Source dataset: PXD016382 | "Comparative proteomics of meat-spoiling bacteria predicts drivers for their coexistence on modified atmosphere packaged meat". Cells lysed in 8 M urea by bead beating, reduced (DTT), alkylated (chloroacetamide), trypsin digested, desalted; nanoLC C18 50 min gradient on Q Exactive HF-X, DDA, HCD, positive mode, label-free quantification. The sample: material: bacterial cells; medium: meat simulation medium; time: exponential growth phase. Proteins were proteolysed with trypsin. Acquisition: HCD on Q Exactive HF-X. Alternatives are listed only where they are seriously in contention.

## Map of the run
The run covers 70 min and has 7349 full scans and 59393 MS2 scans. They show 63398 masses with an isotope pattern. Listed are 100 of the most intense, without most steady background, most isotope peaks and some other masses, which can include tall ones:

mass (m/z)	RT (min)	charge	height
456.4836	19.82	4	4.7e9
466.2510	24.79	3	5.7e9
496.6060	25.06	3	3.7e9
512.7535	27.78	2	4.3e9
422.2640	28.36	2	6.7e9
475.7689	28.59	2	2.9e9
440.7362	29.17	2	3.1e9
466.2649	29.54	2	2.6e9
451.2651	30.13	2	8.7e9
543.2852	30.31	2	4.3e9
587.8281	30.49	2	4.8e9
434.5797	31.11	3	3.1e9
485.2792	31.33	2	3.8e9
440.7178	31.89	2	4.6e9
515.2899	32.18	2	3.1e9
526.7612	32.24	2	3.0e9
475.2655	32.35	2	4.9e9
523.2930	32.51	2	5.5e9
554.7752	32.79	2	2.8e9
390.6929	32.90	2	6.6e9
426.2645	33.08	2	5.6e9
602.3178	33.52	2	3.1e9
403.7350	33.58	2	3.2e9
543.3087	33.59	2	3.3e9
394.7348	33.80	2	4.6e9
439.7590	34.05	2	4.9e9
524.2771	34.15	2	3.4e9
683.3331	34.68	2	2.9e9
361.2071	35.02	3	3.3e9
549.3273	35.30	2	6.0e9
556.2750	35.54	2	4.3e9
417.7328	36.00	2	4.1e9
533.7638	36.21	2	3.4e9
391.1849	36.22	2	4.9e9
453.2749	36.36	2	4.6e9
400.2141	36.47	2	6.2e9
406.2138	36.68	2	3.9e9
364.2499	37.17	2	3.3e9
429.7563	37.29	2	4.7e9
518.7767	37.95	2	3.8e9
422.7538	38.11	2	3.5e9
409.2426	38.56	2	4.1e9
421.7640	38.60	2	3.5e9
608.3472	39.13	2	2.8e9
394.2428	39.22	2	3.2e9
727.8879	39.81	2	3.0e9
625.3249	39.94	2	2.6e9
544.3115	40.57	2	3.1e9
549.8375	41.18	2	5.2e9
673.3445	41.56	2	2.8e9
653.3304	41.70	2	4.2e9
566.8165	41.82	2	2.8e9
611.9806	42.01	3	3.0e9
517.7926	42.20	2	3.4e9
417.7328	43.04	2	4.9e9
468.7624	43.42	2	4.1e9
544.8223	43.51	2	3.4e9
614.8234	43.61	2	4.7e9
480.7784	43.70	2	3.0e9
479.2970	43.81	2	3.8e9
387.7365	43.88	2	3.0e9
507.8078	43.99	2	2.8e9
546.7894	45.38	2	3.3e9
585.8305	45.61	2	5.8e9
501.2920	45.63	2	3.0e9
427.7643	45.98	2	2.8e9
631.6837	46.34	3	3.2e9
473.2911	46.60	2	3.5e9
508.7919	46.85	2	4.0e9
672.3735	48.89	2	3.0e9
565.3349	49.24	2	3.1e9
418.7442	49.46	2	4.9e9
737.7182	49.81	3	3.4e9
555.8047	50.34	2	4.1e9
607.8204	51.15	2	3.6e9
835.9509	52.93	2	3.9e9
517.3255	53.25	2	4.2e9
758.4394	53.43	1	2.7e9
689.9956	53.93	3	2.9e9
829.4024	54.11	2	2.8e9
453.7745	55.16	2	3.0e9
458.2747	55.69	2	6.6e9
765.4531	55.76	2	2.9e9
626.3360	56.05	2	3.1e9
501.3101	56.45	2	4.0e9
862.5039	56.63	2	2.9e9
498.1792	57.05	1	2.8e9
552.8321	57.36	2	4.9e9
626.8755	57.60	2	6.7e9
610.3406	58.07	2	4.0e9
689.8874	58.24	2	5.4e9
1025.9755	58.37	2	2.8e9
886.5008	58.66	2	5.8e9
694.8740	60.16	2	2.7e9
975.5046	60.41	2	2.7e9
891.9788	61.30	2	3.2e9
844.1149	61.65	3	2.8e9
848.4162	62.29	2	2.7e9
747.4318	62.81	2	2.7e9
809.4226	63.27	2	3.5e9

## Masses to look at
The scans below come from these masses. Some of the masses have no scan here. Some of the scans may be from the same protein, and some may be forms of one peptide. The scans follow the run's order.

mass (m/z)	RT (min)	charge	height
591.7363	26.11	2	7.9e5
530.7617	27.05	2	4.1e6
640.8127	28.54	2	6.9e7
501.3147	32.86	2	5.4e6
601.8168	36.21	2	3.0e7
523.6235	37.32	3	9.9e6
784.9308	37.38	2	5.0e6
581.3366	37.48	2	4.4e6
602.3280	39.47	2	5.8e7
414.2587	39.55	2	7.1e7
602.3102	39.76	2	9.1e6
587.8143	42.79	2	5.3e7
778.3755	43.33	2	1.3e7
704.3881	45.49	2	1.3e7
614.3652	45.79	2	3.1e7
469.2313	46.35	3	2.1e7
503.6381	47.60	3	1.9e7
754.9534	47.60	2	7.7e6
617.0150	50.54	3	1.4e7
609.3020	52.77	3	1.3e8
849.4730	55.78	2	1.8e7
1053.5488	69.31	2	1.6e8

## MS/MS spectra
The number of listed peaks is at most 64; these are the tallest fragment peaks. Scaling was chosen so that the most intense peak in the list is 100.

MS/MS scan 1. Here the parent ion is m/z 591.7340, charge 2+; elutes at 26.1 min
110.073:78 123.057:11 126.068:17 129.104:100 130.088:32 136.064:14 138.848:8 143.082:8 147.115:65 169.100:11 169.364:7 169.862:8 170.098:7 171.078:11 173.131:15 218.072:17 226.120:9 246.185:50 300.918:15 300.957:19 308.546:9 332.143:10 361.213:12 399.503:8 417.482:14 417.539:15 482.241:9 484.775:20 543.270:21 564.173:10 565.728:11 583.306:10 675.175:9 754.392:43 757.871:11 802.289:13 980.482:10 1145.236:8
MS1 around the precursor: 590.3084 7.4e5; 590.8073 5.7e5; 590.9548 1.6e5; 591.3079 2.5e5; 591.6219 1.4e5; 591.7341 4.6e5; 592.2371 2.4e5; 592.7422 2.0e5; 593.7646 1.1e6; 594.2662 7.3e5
Interpretation: none found

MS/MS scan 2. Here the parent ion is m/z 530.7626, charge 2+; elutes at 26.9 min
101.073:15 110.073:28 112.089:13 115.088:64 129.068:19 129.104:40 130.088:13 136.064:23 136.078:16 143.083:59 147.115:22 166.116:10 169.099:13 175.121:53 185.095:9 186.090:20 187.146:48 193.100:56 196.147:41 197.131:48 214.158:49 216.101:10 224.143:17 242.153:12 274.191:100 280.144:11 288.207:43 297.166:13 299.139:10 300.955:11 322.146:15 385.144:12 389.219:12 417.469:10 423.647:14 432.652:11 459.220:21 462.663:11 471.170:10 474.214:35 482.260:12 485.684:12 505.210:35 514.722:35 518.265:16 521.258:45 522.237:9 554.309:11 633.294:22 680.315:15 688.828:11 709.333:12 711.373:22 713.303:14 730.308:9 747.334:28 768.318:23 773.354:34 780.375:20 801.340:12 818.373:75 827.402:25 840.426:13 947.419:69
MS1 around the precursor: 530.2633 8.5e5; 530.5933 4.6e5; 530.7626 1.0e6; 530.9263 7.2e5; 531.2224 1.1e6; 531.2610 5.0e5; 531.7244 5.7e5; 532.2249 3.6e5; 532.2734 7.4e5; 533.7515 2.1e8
Interpretation: QIANDEDVR at M+1
Reliability: near certain, 99%
Protein: Helicase loader DnaI (dnaI, A0A9Q3SVX5)
Fragment ions:
y(1) 175.121
y(2) 274.191
y(3) 389.219
y(4) 518.265
y(5) 633.294
y(6) 747.334
y(7) 818.373
b(2) 242.153
y(6)-NH3 730.308
b(2)-H2O 224.143
a(1) 101.073
a(2) 214.158
p-H2O²⁺ 521.258
imm. R-NH3 112.089

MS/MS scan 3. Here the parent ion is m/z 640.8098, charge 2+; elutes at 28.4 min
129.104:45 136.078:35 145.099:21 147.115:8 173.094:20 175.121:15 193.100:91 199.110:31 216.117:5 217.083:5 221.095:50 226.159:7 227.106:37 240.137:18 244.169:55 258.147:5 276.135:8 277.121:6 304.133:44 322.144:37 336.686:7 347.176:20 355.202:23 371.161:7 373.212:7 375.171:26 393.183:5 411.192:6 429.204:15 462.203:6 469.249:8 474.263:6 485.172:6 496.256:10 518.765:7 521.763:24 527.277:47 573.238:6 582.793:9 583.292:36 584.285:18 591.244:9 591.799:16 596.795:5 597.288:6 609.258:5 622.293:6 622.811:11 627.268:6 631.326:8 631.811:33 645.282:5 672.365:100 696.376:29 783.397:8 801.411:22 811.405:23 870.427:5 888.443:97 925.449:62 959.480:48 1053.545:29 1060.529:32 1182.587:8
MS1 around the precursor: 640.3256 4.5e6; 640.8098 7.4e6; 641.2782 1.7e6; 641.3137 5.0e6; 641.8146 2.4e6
Interpretation: GYTASEPTTEPK
Reliability: near certain, 99%
Protein: YbbR-like protein (KIJ12_09245, A0A9Q3SYK5)
Fragment ions:
y(1) 147.115
y(2) 244.169
y(3) 373.212
y(4) 474.263
y(6) 672.365
y(6)²⁺ 336.686
y(7) 801.411
y(8) 888.443
y(9) 959.480
y(10) 1060.529
b(2) 221.095
b(3) 322.144
b(4) 393.183
b(6) 609.258
y(1)-H2O 129.104
y(2)-H2O 226.159
y(3)-H2O 355.202
y(7)-H2O 783.397
y(8)-H2O 870.427
y(10)-H2O²⁺ 521.763
b(3)-H2O 304.133
b(4)-H2O 375.171
b(5)-H2O 462.203
b(6)-H2O 591.244
a(2) 193.100
p-H2O²⁺ 631.811
internal-TA-CO 145.099
internal-TA 173.094
internal-PT 199.110
internal-SE 217.083
internal-EPTT 429.204
imm. Y 136.078
Apparently also in the isolation window: PEKNDLSSAYR, charge 2, m/z 640.32; its peaks: y(1) 175.121, b(2) 227.106, b(4) 469.249, y(4) 496.256, y(5) 583.292, y(6) 696.376, y(7) 811.405, y(8) 925.449, y(9) 1053.545, y(10) 1182.587

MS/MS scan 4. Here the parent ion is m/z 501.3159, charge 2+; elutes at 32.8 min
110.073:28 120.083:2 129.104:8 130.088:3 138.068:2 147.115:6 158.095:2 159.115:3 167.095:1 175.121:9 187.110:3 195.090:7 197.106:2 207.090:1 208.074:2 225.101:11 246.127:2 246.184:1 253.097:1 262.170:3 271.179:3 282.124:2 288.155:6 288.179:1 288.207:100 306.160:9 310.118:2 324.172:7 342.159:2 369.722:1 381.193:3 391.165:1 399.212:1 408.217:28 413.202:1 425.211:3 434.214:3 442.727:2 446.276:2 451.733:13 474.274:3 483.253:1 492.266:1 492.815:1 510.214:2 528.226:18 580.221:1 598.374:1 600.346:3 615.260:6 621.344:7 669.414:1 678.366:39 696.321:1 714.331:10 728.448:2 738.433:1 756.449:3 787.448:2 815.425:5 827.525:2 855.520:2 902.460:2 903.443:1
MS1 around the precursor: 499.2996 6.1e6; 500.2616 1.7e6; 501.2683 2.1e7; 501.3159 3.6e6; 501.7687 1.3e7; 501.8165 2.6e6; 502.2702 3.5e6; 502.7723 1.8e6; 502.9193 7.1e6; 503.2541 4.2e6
Interpretation: RLTLNASVK
Reliability: very likely, 90%
Protein: YbbR-like protein (KIJ12_09245, A0A9Q3SYK5)
Fragment ions:
y(1) 147.115
y(2) 246.184
b(5) 598.374
b(6) 669.414
b(7) 756.449
b(8) 855.520
y(1)-H2O 129.104
y(1)-NH3 130.088
y(8)-H2O 827.525
b(7)-H2O 738.433
b(7)-H2O²⁺ 369.722
a(7) 728.448
Apparently also in the isolation window: VSHGFADIR, charge 2, m/z 501.27; its peaks: y(1) 175.121, b(2) 187.110, y(2) 288.207, b(3) 324.172, b(4) 381.193, y(4) 474.274, y(5) 621.344, y(6) 678.366, b(7) 714.331, y(7) 815.425, y(8) 902.460

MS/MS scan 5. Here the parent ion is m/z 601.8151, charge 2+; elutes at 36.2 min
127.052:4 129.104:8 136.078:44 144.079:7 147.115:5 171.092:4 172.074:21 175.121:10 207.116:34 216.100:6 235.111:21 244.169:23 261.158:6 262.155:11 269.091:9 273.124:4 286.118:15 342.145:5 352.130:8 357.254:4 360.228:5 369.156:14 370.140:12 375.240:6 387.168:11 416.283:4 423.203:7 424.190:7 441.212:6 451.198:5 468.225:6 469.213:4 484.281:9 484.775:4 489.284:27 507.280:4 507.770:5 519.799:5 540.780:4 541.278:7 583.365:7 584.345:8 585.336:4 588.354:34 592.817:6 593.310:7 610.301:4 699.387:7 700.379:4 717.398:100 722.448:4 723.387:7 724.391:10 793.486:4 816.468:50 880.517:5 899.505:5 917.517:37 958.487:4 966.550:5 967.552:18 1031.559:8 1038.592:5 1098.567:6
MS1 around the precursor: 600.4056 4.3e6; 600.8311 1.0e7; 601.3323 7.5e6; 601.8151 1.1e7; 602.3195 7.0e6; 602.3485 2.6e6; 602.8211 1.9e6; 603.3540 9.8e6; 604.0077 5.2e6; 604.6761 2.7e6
Interpretation: NGNTVEVNLSR
Reliability: near certain, 99%
Protein: YbbR-like protein (KIJ12_09245, A0A9Q3SYK5)
Fragment ions:
y(1) 175.121
y(2) 262.155
y(3) 375.240
y(4) 489.284
y(5) 588.354
y(6) 717.398
y(7) 816.468
y(8) 917.517
y(9) 1031.559
b(2) 172.074
b(3) 286.118
b(4) 387.168
y(6)-H2O 699.387
y(8)-H2O 899.505
y(9)-H2O²⁺ 507.280
y(9)-NH3²⁺ 507.770
b(3)-NH3 269.091
b(4)-H2O 369.156
b(4)-NH3 370.140
b(5)-H2O 468.225
b(5)-NH3 469.213
a(2) 144.079
p-H2O²⁺ 592.817
p-NH3²⁺ 593.310
internal-NT 216.100
internal-GNT 273.124

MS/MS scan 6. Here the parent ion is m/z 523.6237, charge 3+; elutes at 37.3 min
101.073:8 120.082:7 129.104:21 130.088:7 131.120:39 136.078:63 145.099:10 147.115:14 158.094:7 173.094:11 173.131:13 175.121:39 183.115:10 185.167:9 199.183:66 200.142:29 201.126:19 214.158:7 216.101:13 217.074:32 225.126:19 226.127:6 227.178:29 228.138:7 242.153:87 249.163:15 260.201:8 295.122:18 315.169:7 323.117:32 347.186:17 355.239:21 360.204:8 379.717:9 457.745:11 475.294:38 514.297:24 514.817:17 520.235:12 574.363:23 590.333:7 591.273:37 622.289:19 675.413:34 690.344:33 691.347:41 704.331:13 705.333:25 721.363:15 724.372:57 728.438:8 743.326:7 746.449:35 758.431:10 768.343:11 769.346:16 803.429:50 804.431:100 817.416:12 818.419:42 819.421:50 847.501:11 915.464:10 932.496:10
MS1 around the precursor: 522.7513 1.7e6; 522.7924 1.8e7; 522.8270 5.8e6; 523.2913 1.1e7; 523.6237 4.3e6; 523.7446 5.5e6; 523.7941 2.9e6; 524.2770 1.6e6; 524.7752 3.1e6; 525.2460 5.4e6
Interpretation: YDKTNVTATVSQIK at M+1
Reliability: near certain, 99%
Protein: YbbR-like protein (KIJ12_09245, A0A9Q3SYK5)
Fragment ions:
y(1) 147.115
y(2) 260.201
y(4) 475.294
y(5) 574.363
y(6) 675.413
y(7) 746.449
y(8) 847.501
b(5) 622.289
b(6) 721.363
y(1)-H2O 129.104
y(1)-NH3 130.088
y(7)-H2O 728.438
b(6)-NH3 704.331
imm. Q 101.073
imm. Y 136.078
b(6)-NH3 13C 705.333

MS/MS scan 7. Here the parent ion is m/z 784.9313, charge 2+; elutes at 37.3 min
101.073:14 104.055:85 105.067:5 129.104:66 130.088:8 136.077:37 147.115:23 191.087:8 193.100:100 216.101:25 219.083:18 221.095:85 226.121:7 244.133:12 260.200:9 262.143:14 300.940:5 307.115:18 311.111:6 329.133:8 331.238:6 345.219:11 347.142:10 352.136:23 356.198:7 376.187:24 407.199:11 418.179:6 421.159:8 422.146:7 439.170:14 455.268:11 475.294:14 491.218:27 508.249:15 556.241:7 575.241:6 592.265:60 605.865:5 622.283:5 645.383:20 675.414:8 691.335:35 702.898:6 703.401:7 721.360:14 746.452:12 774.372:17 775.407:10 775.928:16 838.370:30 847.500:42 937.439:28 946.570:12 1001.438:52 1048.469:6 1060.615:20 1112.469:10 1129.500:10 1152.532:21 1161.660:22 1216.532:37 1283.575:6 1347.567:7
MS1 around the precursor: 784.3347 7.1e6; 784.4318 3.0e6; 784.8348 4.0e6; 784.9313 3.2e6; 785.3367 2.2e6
Interpretation: YDKTNVTATVSQIK at M+1
Reliability: near certain, 99%
Protein: YbbR-like protein (KIJ12_09245, A0A9Q3SYK5)
Fragment ions:
y(1) 147.115
y(2) 260.200
y(4) 475.294
y(6) 675.414
y(7) 746.452
y(8) 847.500
y(9) 946.570
y(10) 1060.615
y(11) 1161.660
y(12)²⁺ 645.383
y(13)²⁺ 702.898
b(3) 407.199
b(4) 508.249
b(6) 721.360
y(1)-H2O 129.104
y(1)-NH3 130.088
b(4)-NH3 491.218
imm. Q 101.073
imm. Y 136.077
y(13)²⁺ 13C 703.401

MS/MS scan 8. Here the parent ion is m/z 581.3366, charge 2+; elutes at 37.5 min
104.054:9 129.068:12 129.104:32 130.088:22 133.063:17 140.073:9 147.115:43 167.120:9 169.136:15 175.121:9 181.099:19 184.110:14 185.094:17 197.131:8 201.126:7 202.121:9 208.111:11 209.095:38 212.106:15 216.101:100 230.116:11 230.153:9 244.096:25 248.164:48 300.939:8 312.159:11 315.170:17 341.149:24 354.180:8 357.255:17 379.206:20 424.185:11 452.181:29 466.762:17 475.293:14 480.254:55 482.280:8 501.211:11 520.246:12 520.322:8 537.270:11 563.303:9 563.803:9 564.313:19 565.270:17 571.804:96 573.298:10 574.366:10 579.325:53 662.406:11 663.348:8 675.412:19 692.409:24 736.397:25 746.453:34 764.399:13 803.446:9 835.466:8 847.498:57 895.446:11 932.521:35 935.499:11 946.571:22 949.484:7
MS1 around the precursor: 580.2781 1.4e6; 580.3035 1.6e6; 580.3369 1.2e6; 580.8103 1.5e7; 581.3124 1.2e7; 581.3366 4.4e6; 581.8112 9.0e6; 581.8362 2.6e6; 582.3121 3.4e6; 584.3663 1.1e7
Interpretation: TNVTATVSQIK
Reliability: near certain, 99%
Protein: YbbR-like protein (KIJ12_09245, A0A9Q3SYK5)
Fragment ions:
y(1) 147.115
y(4) 475.293
y(5) 574.366
y(6) 675.412
y(7) 746.453
y(8) 847.498
y(9) 946.571
b(2) 216.101
b(3) 315.170
y(1)-H2O 129.104
y(1)-NH3 130.088

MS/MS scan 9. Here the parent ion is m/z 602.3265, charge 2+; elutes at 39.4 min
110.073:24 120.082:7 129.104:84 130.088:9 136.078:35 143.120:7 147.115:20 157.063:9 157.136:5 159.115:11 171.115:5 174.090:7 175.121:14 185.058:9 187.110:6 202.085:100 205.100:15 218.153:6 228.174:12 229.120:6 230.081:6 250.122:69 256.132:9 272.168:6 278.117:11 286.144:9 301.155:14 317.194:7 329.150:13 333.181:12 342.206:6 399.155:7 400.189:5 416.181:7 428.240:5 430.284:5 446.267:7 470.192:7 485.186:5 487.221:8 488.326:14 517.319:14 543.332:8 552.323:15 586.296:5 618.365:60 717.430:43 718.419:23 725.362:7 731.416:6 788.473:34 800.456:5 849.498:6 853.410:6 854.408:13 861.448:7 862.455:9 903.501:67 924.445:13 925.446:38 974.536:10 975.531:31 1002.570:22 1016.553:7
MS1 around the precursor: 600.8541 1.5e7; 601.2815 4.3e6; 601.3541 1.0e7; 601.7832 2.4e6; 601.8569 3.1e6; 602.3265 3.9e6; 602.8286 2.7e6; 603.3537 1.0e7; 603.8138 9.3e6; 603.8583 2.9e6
Interpretation: SNVDAVTSIAAR
Reliability: near certain, 99%
Protein: YbbR-like protein (KIJ12_09245, A0A9Q3SYK5)
Fragment ions:
y(1) 175.121
y(3) 317.194
y(4) 430.284
y(5) 517.319
y(6) 618.365
y(7) 717.430
y(8) 788.473
y(9) 903.501
y(10) 1002.570
b(2) 202.085
b(3) 301.155
b(4) 416.181
b(5) 487.221
b(6) 586.296
b(2)-NH3 185.058
b(4)-NH3 399.155
b(5)-NH3 470.192
a(2) 174.090
internal-VDA 286.144
internal-NVD 329.150
internal-NVDA 400.189

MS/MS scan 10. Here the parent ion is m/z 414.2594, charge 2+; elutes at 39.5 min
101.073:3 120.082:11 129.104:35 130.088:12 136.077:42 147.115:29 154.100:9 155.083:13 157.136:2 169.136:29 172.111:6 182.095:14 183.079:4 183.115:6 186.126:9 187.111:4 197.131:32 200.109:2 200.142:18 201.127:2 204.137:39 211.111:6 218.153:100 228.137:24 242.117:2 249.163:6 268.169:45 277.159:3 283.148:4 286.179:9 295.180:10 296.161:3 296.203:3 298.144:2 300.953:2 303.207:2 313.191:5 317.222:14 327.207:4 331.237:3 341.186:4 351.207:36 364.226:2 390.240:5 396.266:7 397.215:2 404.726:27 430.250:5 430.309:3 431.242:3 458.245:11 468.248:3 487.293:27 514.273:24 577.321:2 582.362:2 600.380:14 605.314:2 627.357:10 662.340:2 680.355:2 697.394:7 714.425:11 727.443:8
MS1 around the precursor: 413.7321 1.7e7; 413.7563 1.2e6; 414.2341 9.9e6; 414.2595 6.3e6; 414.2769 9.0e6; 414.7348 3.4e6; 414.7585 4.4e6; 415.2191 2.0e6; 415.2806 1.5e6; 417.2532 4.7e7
Interpretation: LNLPSGVK
Reliability: very likely, 90%
Could also be: LNLPSVGK (long shot, 10%)
Two adjacent residues could be the other way round.
Protein: YbbR-like protein (KIJ12_09245, A0A9Q3SYK5)
Fragment ions for the first candidate:
y(1) 147.115
y(3) 303.207
y(4) 390.240
y(5) 487.293
y(6) 600.380
y(7) 714.425
b(2) 228.137
y(1)-H2O 129.104
y(1)-NH3 130.088
y(3)-NH3 286.179
y(4)-NH3²⁺ 187.111
y(7)-NH3 697.394
b(2)-NH3 211.111
a(2) 200.142
internal-PSG 242.117
internal-PSGV 341.186
Apparently also in the isolation window: QALYFGK, charge 2, m/z 413.73; its peaks: y(2) 204.137, b(3) 313.191, y(3) 351.207, y(4) 514.273, y(5) 627.357

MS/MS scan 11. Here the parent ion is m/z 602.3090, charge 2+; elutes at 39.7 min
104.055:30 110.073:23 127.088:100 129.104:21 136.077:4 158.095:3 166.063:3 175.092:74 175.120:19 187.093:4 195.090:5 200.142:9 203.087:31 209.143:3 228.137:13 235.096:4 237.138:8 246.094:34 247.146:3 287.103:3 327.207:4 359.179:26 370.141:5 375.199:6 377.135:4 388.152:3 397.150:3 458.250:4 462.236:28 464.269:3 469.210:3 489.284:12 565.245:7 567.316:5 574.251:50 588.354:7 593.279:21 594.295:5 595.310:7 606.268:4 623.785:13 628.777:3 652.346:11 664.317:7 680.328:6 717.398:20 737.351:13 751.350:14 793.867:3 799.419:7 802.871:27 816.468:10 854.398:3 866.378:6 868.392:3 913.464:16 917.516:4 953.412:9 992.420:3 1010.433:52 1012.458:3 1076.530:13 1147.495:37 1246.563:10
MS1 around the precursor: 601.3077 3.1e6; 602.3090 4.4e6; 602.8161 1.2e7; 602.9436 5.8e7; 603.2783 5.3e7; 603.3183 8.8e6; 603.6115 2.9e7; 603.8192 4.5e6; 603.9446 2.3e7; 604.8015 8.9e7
Compared with scan 5, this peptide measures about 0.99 Da heavier. Shared peaks include that scan's y(1), y(4), y(5), y(6), y(7) and y(8). Shifted by that mass: that scan's b(3) to 287.103, b(4) to 388.152.
Interpretation: N(deam)GNTVEVNLSR
Reliability: likely, 75%
Could also be: NGN(deam)TVEVNLSR (long shot, 15%)
These differ only in where the modification sits.
Protein: YbbR-like protein (KIJ12_09245, A0A9Q3SYK5)
Fragment ions for the first candidate:
y(1) 175.120
y(4) 489.284
y(5) 588.354
y(6) 717.398
y(7) 816.468
y(8) 917.516
b(3) 287.103
b(4) 388.152
y(1)-NH3 158.095
b(4)-H2O 370.141
b(5)-H2O 469.210

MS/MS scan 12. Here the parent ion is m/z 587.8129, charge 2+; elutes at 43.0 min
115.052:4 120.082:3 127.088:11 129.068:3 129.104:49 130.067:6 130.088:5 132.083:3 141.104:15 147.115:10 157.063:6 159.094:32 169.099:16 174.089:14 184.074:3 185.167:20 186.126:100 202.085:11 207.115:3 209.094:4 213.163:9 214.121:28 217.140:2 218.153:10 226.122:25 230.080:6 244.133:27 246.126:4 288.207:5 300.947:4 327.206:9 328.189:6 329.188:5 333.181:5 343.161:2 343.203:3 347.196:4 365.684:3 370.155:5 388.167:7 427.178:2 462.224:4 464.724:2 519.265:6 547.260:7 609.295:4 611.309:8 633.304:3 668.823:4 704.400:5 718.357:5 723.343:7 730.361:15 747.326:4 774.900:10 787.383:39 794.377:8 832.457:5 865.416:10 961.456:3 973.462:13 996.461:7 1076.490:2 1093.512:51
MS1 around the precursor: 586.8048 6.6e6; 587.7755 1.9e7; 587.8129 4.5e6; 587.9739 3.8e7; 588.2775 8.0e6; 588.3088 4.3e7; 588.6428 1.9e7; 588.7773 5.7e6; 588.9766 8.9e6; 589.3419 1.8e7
Interpretation: NDIQTSIDLR
Reliability: very likely, 90%
Protein: YbbR-like protein (KIJ12_09245, A0A9Q3SYK5)
Fragment ions:
y(2) 288.207
y(6) 704.400
y(7) 832.457
b(2) 230.080
b(3) 343.161
a(2) 202.085
Apparently also in the isolation window: NVLVDKPMAANFDEAK, charge 3, m/z 587.97; its peaks: y(1) 147.115, b(2) 214.121, y(2) 218.153, b(3) 327.206, y(3) 347.196, y(4) 462.224, y(5) 609.295, y(7) 794.377, y(8) 865.416, y(9) 996.461, y(10) 1093.512

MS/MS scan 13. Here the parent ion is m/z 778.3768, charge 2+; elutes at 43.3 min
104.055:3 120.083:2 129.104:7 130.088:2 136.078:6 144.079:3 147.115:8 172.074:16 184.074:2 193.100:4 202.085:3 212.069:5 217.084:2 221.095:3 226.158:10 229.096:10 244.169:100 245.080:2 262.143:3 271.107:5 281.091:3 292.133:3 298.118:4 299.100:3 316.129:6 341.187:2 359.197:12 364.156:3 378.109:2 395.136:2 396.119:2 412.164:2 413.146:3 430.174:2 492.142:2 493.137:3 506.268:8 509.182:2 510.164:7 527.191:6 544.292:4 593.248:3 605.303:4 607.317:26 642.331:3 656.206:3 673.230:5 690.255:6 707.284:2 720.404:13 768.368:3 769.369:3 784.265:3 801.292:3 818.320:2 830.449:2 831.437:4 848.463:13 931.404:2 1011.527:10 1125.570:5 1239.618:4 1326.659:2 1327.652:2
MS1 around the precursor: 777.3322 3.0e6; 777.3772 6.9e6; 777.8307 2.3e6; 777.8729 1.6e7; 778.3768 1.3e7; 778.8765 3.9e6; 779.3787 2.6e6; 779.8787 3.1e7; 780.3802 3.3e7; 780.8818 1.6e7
Interpretation: NGGSNNYQITFDPK at M+1
Reliability: near certain, 99%
Protein: YbbR-like protein (KIJ12_09245, A0A9Q3SYK5)
Fragment ions:
y(1) 147.115
y(2) 244.169
y(3) 359.197
y(4) 506.268
y(5) 607.317
y(6) 720.404
y(7) 848.463
y(8) 1011.527
y(9) 1125.570
y(10) 1239.618
y(11) 1326.659
b(2) 172.074
b(3) 229.096
b(4) 316.129
b(5) 430.174
b(7) 707.284
y(1)-H2O 129.104
y(1)-NH3 130.088
y(2)-H2O 226.158
y(3)-H2O 341.187
y(7)-H2O 830.449
y(7)-NH3 831.437
b(3)-NH3 212.069
b(4)-H2O 298.118
b(4)-NH3 299.100
b(5)-H2O 412.164
b(5)-NH3 413.146
b(6)-NH3 527.191
b(7)-NH3 690.255
b(8)-NH3 818.320
b(9)-NH3 931.404
a(2) 144.079
internal-SN-H2O 184.074
internal-SN 202.085
internal-YQ 292.133
internal-TFD 364.156
imm. F 120.083
imm. Y 136.078
y(11) 13C 1327.652

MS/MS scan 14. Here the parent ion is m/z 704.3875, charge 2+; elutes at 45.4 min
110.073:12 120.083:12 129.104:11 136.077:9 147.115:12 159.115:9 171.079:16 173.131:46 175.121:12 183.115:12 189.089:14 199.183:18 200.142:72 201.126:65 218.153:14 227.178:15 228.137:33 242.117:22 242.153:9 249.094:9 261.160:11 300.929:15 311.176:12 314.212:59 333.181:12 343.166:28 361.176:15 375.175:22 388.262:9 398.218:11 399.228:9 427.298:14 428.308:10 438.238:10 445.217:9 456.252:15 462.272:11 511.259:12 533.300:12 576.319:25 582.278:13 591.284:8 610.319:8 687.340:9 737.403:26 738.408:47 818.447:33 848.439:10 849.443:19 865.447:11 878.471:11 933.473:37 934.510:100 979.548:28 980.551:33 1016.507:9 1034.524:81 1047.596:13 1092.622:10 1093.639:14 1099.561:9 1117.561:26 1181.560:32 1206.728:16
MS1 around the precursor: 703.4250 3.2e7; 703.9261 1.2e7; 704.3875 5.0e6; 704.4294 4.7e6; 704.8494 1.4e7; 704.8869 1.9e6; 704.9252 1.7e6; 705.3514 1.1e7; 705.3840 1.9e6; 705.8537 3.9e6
Interpretation: TSATLPINVSYNK
Reliability: near certain, 99%
Protein: YbbR-like protein (KIJ12_09245, A0A9Q3SYK5)
Fragment ions:
y(1) 147.115
y(2) 261.160
y(4) 511.259
y(8) 934.510
y(9) 1047.596
b(2) 189.089
b(4) 361.176
y(1)-H2O 129.104
b(2)-H2O 171.079
b(3)-H2O 242.117
b(4)-H2O 343.166
b(5)-H2O 456.252
a(4) 333.181
imm. Y 136.077
Apparently also in the isolation window: NLM(ox)TDLENSSLR, charge 2, m/z 704.85; its peaks: y(1) 175.121, b(2) 228.137, b(3) 375.175, y(4) 462.272, y(5) 576.319, y(7) 818.447, y(8) 933.473, y(9) 1034.524, y(10) 1181.560

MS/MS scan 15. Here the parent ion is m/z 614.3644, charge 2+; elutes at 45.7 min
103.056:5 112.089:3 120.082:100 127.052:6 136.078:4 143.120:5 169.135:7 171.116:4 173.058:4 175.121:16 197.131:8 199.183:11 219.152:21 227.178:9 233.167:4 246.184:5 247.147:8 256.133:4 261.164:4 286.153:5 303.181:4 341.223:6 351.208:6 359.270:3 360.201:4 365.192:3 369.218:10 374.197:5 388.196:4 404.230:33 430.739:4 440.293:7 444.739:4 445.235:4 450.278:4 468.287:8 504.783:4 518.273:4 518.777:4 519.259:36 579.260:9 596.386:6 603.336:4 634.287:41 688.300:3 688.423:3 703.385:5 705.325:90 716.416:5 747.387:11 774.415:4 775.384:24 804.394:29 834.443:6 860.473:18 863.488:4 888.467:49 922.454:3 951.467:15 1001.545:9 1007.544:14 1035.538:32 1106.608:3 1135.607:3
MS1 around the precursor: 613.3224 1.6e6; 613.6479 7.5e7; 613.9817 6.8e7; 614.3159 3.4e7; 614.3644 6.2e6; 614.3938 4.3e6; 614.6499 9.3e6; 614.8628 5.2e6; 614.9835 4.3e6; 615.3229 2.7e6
Interpretation: ILLNATLEGQR
Reliability: near certain, 99%
Protein: Transcriptional regulator, MarR family (C122C_1382, A0ABM9V709)
Fragment ions:
y(1) 175.121
y(2) 303.181
y(3) 360.201
y(6) 703.385
y(7) 774.415
y(8) 888.467
y(8)²⁺ 444.739
y(9) 1001.545
b(2) 227.178
y(2)-NH3 286.153
a(2) 199.183
imm. R-NH3 112.089

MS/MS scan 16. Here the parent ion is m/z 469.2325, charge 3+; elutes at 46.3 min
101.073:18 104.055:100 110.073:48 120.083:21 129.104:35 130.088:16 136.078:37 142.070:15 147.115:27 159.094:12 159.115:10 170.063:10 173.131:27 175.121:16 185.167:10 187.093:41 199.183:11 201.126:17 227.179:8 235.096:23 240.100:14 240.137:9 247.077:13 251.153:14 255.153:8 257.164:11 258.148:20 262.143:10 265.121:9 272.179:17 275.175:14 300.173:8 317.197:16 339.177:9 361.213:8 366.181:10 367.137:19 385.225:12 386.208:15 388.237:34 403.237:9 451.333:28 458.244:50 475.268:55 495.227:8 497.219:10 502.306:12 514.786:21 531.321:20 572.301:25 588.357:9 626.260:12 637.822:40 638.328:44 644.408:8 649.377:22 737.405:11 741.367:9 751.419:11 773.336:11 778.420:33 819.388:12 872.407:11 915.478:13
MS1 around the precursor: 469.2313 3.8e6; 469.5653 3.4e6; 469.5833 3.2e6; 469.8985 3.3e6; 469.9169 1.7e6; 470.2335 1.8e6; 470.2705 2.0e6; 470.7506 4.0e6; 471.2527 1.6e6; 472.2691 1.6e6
Interpretation: MMDLHEFVQQK
Reliability: near certain, 99%
Protein: Helicase loader DnaI (dnaI, A0A9Q3SVX5)
Fragment ions:
y(1) 147.115
y(2) 275.175
y(3) 403.237
y(4) 502.306
y(5) 649.377
y(6) 778.420
y(7) 915.478
y(7)²⁺ 458.244
y(8)²⁺ 514.786
y(9)²⁺ 572.301
y(10)²⁺ 637.822
y(1)-H2O 129.104
y(1)-NH3 130.088
y(2)-H2O 257.164
y(2)-NH3 258.148
y(3)-H2O 385.225
y(3)-NH3 386.208
a(2) 235.096
internal-MD 247.077
internal-LH 251.153
internal-DLH 366.181
internal-DLHE 495.227
imm. Q 101.073
imm. M 104.055
imm. H 110.073
imm. F 120.083
y(10)²⁺ 13C 638.328

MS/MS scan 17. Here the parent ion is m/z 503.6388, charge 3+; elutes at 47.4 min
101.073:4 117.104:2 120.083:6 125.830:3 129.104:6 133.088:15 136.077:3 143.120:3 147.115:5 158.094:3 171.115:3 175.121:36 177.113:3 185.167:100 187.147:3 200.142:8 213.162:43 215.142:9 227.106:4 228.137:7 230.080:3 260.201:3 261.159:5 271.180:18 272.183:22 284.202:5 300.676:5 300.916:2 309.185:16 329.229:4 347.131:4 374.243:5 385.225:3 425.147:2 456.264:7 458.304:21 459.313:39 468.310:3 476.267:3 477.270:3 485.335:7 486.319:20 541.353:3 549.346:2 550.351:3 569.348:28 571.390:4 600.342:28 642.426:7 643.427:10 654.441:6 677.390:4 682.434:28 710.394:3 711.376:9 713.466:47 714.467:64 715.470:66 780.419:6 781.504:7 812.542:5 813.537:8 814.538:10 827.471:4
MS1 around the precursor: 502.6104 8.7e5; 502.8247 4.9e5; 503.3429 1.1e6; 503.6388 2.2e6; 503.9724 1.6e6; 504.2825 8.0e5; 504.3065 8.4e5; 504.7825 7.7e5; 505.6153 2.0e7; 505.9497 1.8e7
Interpretation: RLDALIVQPELNK
Reliability: near certain, 99%
Protein: Transcriptional regulator, MarR family (C122C_1382, A0ABM9V709)
Fragment ions:
y(1) 147.115
y(2) 261.159
y(3) 374.243
y(5) 600.342
y(5)²⁺ 300.676
y(7) 827.471
b(3) 385.225
b(4) 456.264
b(5) 569.348
b(6) 682.434
b(7) 781.504
y(1)-H2O 129.104
y(6)-H2O 710.394
y(6)-NH3 711.376
a(5) 541.353
a(6) 654.441
imm. Q 101.073

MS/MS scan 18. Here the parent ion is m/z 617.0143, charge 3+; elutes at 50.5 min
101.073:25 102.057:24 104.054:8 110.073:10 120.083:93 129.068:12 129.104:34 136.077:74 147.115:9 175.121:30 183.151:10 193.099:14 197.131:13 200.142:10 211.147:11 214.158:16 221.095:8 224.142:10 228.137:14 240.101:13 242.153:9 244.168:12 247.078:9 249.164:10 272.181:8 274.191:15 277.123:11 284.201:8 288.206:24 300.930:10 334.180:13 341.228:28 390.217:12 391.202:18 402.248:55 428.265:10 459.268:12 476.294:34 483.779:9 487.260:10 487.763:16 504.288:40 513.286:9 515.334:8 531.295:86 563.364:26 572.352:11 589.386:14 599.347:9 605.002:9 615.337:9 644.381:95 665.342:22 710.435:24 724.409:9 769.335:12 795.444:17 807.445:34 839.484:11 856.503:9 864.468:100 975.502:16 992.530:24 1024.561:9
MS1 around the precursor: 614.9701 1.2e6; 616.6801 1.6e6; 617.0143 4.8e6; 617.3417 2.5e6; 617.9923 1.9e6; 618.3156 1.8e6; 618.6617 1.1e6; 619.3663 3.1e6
Interpretation: QLKPLFEQGYLEQVR at M+1
Reliability: near certain, 99%
Protein: Transcriptional regulator, MarR family (C122C_1382, A0ABM9V709)
Fragment ions:
y(1) 175.121
y(2) 274.191
y(3) 402.248
y(4) 531.295
y(5) 644.381
y(6) 807.445
y(7) 864.468
y(8) 992.530
b(2) 242.153
b(7) 856.503
y(4)-H2O 513.286
y(8)-NH3 975.502
y(8)-H2O²⁺ 487.763
b(2)-H2O 224.142
b(5)-NH3 563.364
b(6)-NH3 710.435
b(7)-NH3 839.484
b(8)-H2O²⁺ 483.779
b(9)-NH3 1024.561
a(1) 101.073
a(2) 214.158
internal-PL-CO 183.151
internal-GY-CO 193.099
internal-QV-CO 200.142
internal-PL 211.147
internal-GY 221.095
internal-QV 228.137
internal-FE 277.123
internal-GYL 334.180
internal-PLFE 487.260
imm. E 102.057
imm. F 120.083
imm. Y 136.077

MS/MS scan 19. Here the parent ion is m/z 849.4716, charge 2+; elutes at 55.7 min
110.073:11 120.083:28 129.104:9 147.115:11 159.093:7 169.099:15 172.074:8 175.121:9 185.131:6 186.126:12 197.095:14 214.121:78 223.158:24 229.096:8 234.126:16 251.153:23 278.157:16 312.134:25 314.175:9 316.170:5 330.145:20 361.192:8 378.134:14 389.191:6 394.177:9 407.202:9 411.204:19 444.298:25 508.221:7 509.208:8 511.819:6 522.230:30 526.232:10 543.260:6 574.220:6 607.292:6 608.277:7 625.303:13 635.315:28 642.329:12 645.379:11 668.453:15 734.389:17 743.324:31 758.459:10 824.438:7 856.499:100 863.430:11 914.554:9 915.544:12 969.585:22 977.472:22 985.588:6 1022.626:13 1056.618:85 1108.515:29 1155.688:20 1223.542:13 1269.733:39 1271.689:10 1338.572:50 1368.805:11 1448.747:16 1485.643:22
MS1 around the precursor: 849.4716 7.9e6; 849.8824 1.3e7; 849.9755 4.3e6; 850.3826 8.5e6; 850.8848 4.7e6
Interpretation: NGGTVNVSLPSIDGIVR
Reliability: near certain, 99%
Protein: YbbR-like protein (KIJ12_09245, A0A9Q3SYK5)
Fragment ions:
y(1) 175.121
y(4) 444.298
y(8) 856.499
y(9) 969.585
y(10) 1056.618
y(11) 1155.688
y(12) 1269.733
y(13) 1368.805
b(2) 172.074
b(3) 229.096
b(4) 330.145
b(6) 543.260
b(7) 642.329
b(4)-H2O 312.134
b(5)-H2O 411.204
b(6)-NH3 526.232
b(7)-NH3 625.303
b(9)-H2O 824.438
Apparently also in the isolation window: LAELGNDAGVIGAASLAR, charge 2, m/z 849.47; its peaks: b(2) 185.131, b(3) 314.175, y(7) 645.379, y(8) 758.459, y(10) 914.554, y(11) 985.588, y(14) 1271.689

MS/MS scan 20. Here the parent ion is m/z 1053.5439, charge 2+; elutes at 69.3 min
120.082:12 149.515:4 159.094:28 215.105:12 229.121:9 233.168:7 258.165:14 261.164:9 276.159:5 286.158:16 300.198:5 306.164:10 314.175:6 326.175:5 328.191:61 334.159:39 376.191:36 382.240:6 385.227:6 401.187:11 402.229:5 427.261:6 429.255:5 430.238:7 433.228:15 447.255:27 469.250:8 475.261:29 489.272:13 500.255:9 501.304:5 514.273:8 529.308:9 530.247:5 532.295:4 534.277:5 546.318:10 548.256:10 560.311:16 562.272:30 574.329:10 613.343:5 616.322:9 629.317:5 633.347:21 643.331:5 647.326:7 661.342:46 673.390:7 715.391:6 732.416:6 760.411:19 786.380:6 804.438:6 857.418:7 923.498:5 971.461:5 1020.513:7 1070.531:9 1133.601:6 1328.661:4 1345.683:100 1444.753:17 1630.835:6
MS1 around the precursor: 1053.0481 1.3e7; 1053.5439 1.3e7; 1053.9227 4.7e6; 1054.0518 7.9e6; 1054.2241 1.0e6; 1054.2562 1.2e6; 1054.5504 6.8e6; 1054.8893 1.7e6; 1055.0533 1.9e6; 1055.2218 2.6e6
Interpretation: unassigned

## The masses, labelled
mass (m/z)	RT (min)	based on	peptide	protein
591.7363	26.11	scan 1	not assigned	-
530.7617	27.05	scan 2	QIANDEDVR at M+1	dnaI
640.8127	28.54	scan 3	GYTASEPTTEPK	YbbR-like protein (A0A9Q3SYK5)
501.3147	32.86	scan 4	RLTLNASVK	YbbR-like protein (A0A9Q3SYK5)
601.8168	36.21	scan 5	NGNTVEVNLSR	YbbR-like protein (A0A9Q3SYK5)
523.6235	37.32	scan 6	YDKTNVTATVSQIK at M+1	YbbR-like protein (A0A9Q3SYK5)
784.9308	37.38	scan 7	YDKTNVTATVSQIK at M+1	YbbR-like protein (A0A9Q3SYK5)
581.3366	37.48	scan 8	TNVTATVSQIK	YbbR-like protein (A0A9Q3SYK5)
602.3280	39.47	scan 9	SNVDAVTSIAAR	YbbR-like protein (A0A9Q3SYK5)
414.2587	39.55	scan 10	LNLPSGVK	YbbR-like protein (A0A9Q3SYK5)
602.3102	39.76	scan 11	N(deam)GNTVEVNLSR (site uncertain)	YbbR-like protein (A0A9Q3SYK5)
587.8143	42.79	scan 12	NDIQTSIDLR	YbbR-like protein (A0A9Q3SYK5)
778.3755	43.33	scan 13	NGGSNNYQITFDPK at M+1	YbbR-like protein (A0A9Q3SYK5)
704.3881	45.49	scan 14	TSATLPINVSYNK	YbbR-like protein (A0A9Q3SYK5)
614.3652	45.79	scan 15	ILLNATLEGQR	Transcriptional regulator, MarR family (A0ABM9V709)
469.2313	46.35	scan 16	MMDLHEFVQQK	dnaI
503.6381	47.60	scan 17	RLDALIVQPELNK	Transcriptional regulator, MarR family (A0ABM9V709)
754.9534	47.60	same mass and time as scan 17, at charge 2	RLDALIVQPELNK	Transcriptional regulator, MarR family (A0ABM9V709)
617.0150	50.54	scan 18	QLKPLFEQGYLEQVR at M+1	Transcriptional regulator, MarR family (A0ABM9V709)
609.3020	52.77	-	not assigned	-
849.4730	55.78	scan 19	NGGTVNVSLPSIDGIVR	YbbR-like protein (A0A9Q3SYK5)
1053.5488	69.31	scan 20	not assigned	-

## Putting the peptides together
- Scans 2 and 16: 2 peptides of Helicase loader DnaI (dnaI, A0A9Q3SVX5). These scans cover residues 29-37 and 56-66 of its 308 residues.
- Scans 3, 4, 5, 6, 7, 8, 9, 10, 11, 12, 13, 14 and 19: 11 peptides of YbbR-like protein (KIJ12_09245, A0A9Q3SYK5). These scans cover residues 93-102, 139-151, 157-168, 177-196, 211-221, 237-259 and 287-317 of its 359 residues.
- Scans 15, 17 and 18: 3 peptides of Transcriptional regulator, MarR family (C122C_1382, A0ABM9V709). These scans cover residues 73-87, 95-105 and 139-151 of its 154 residues.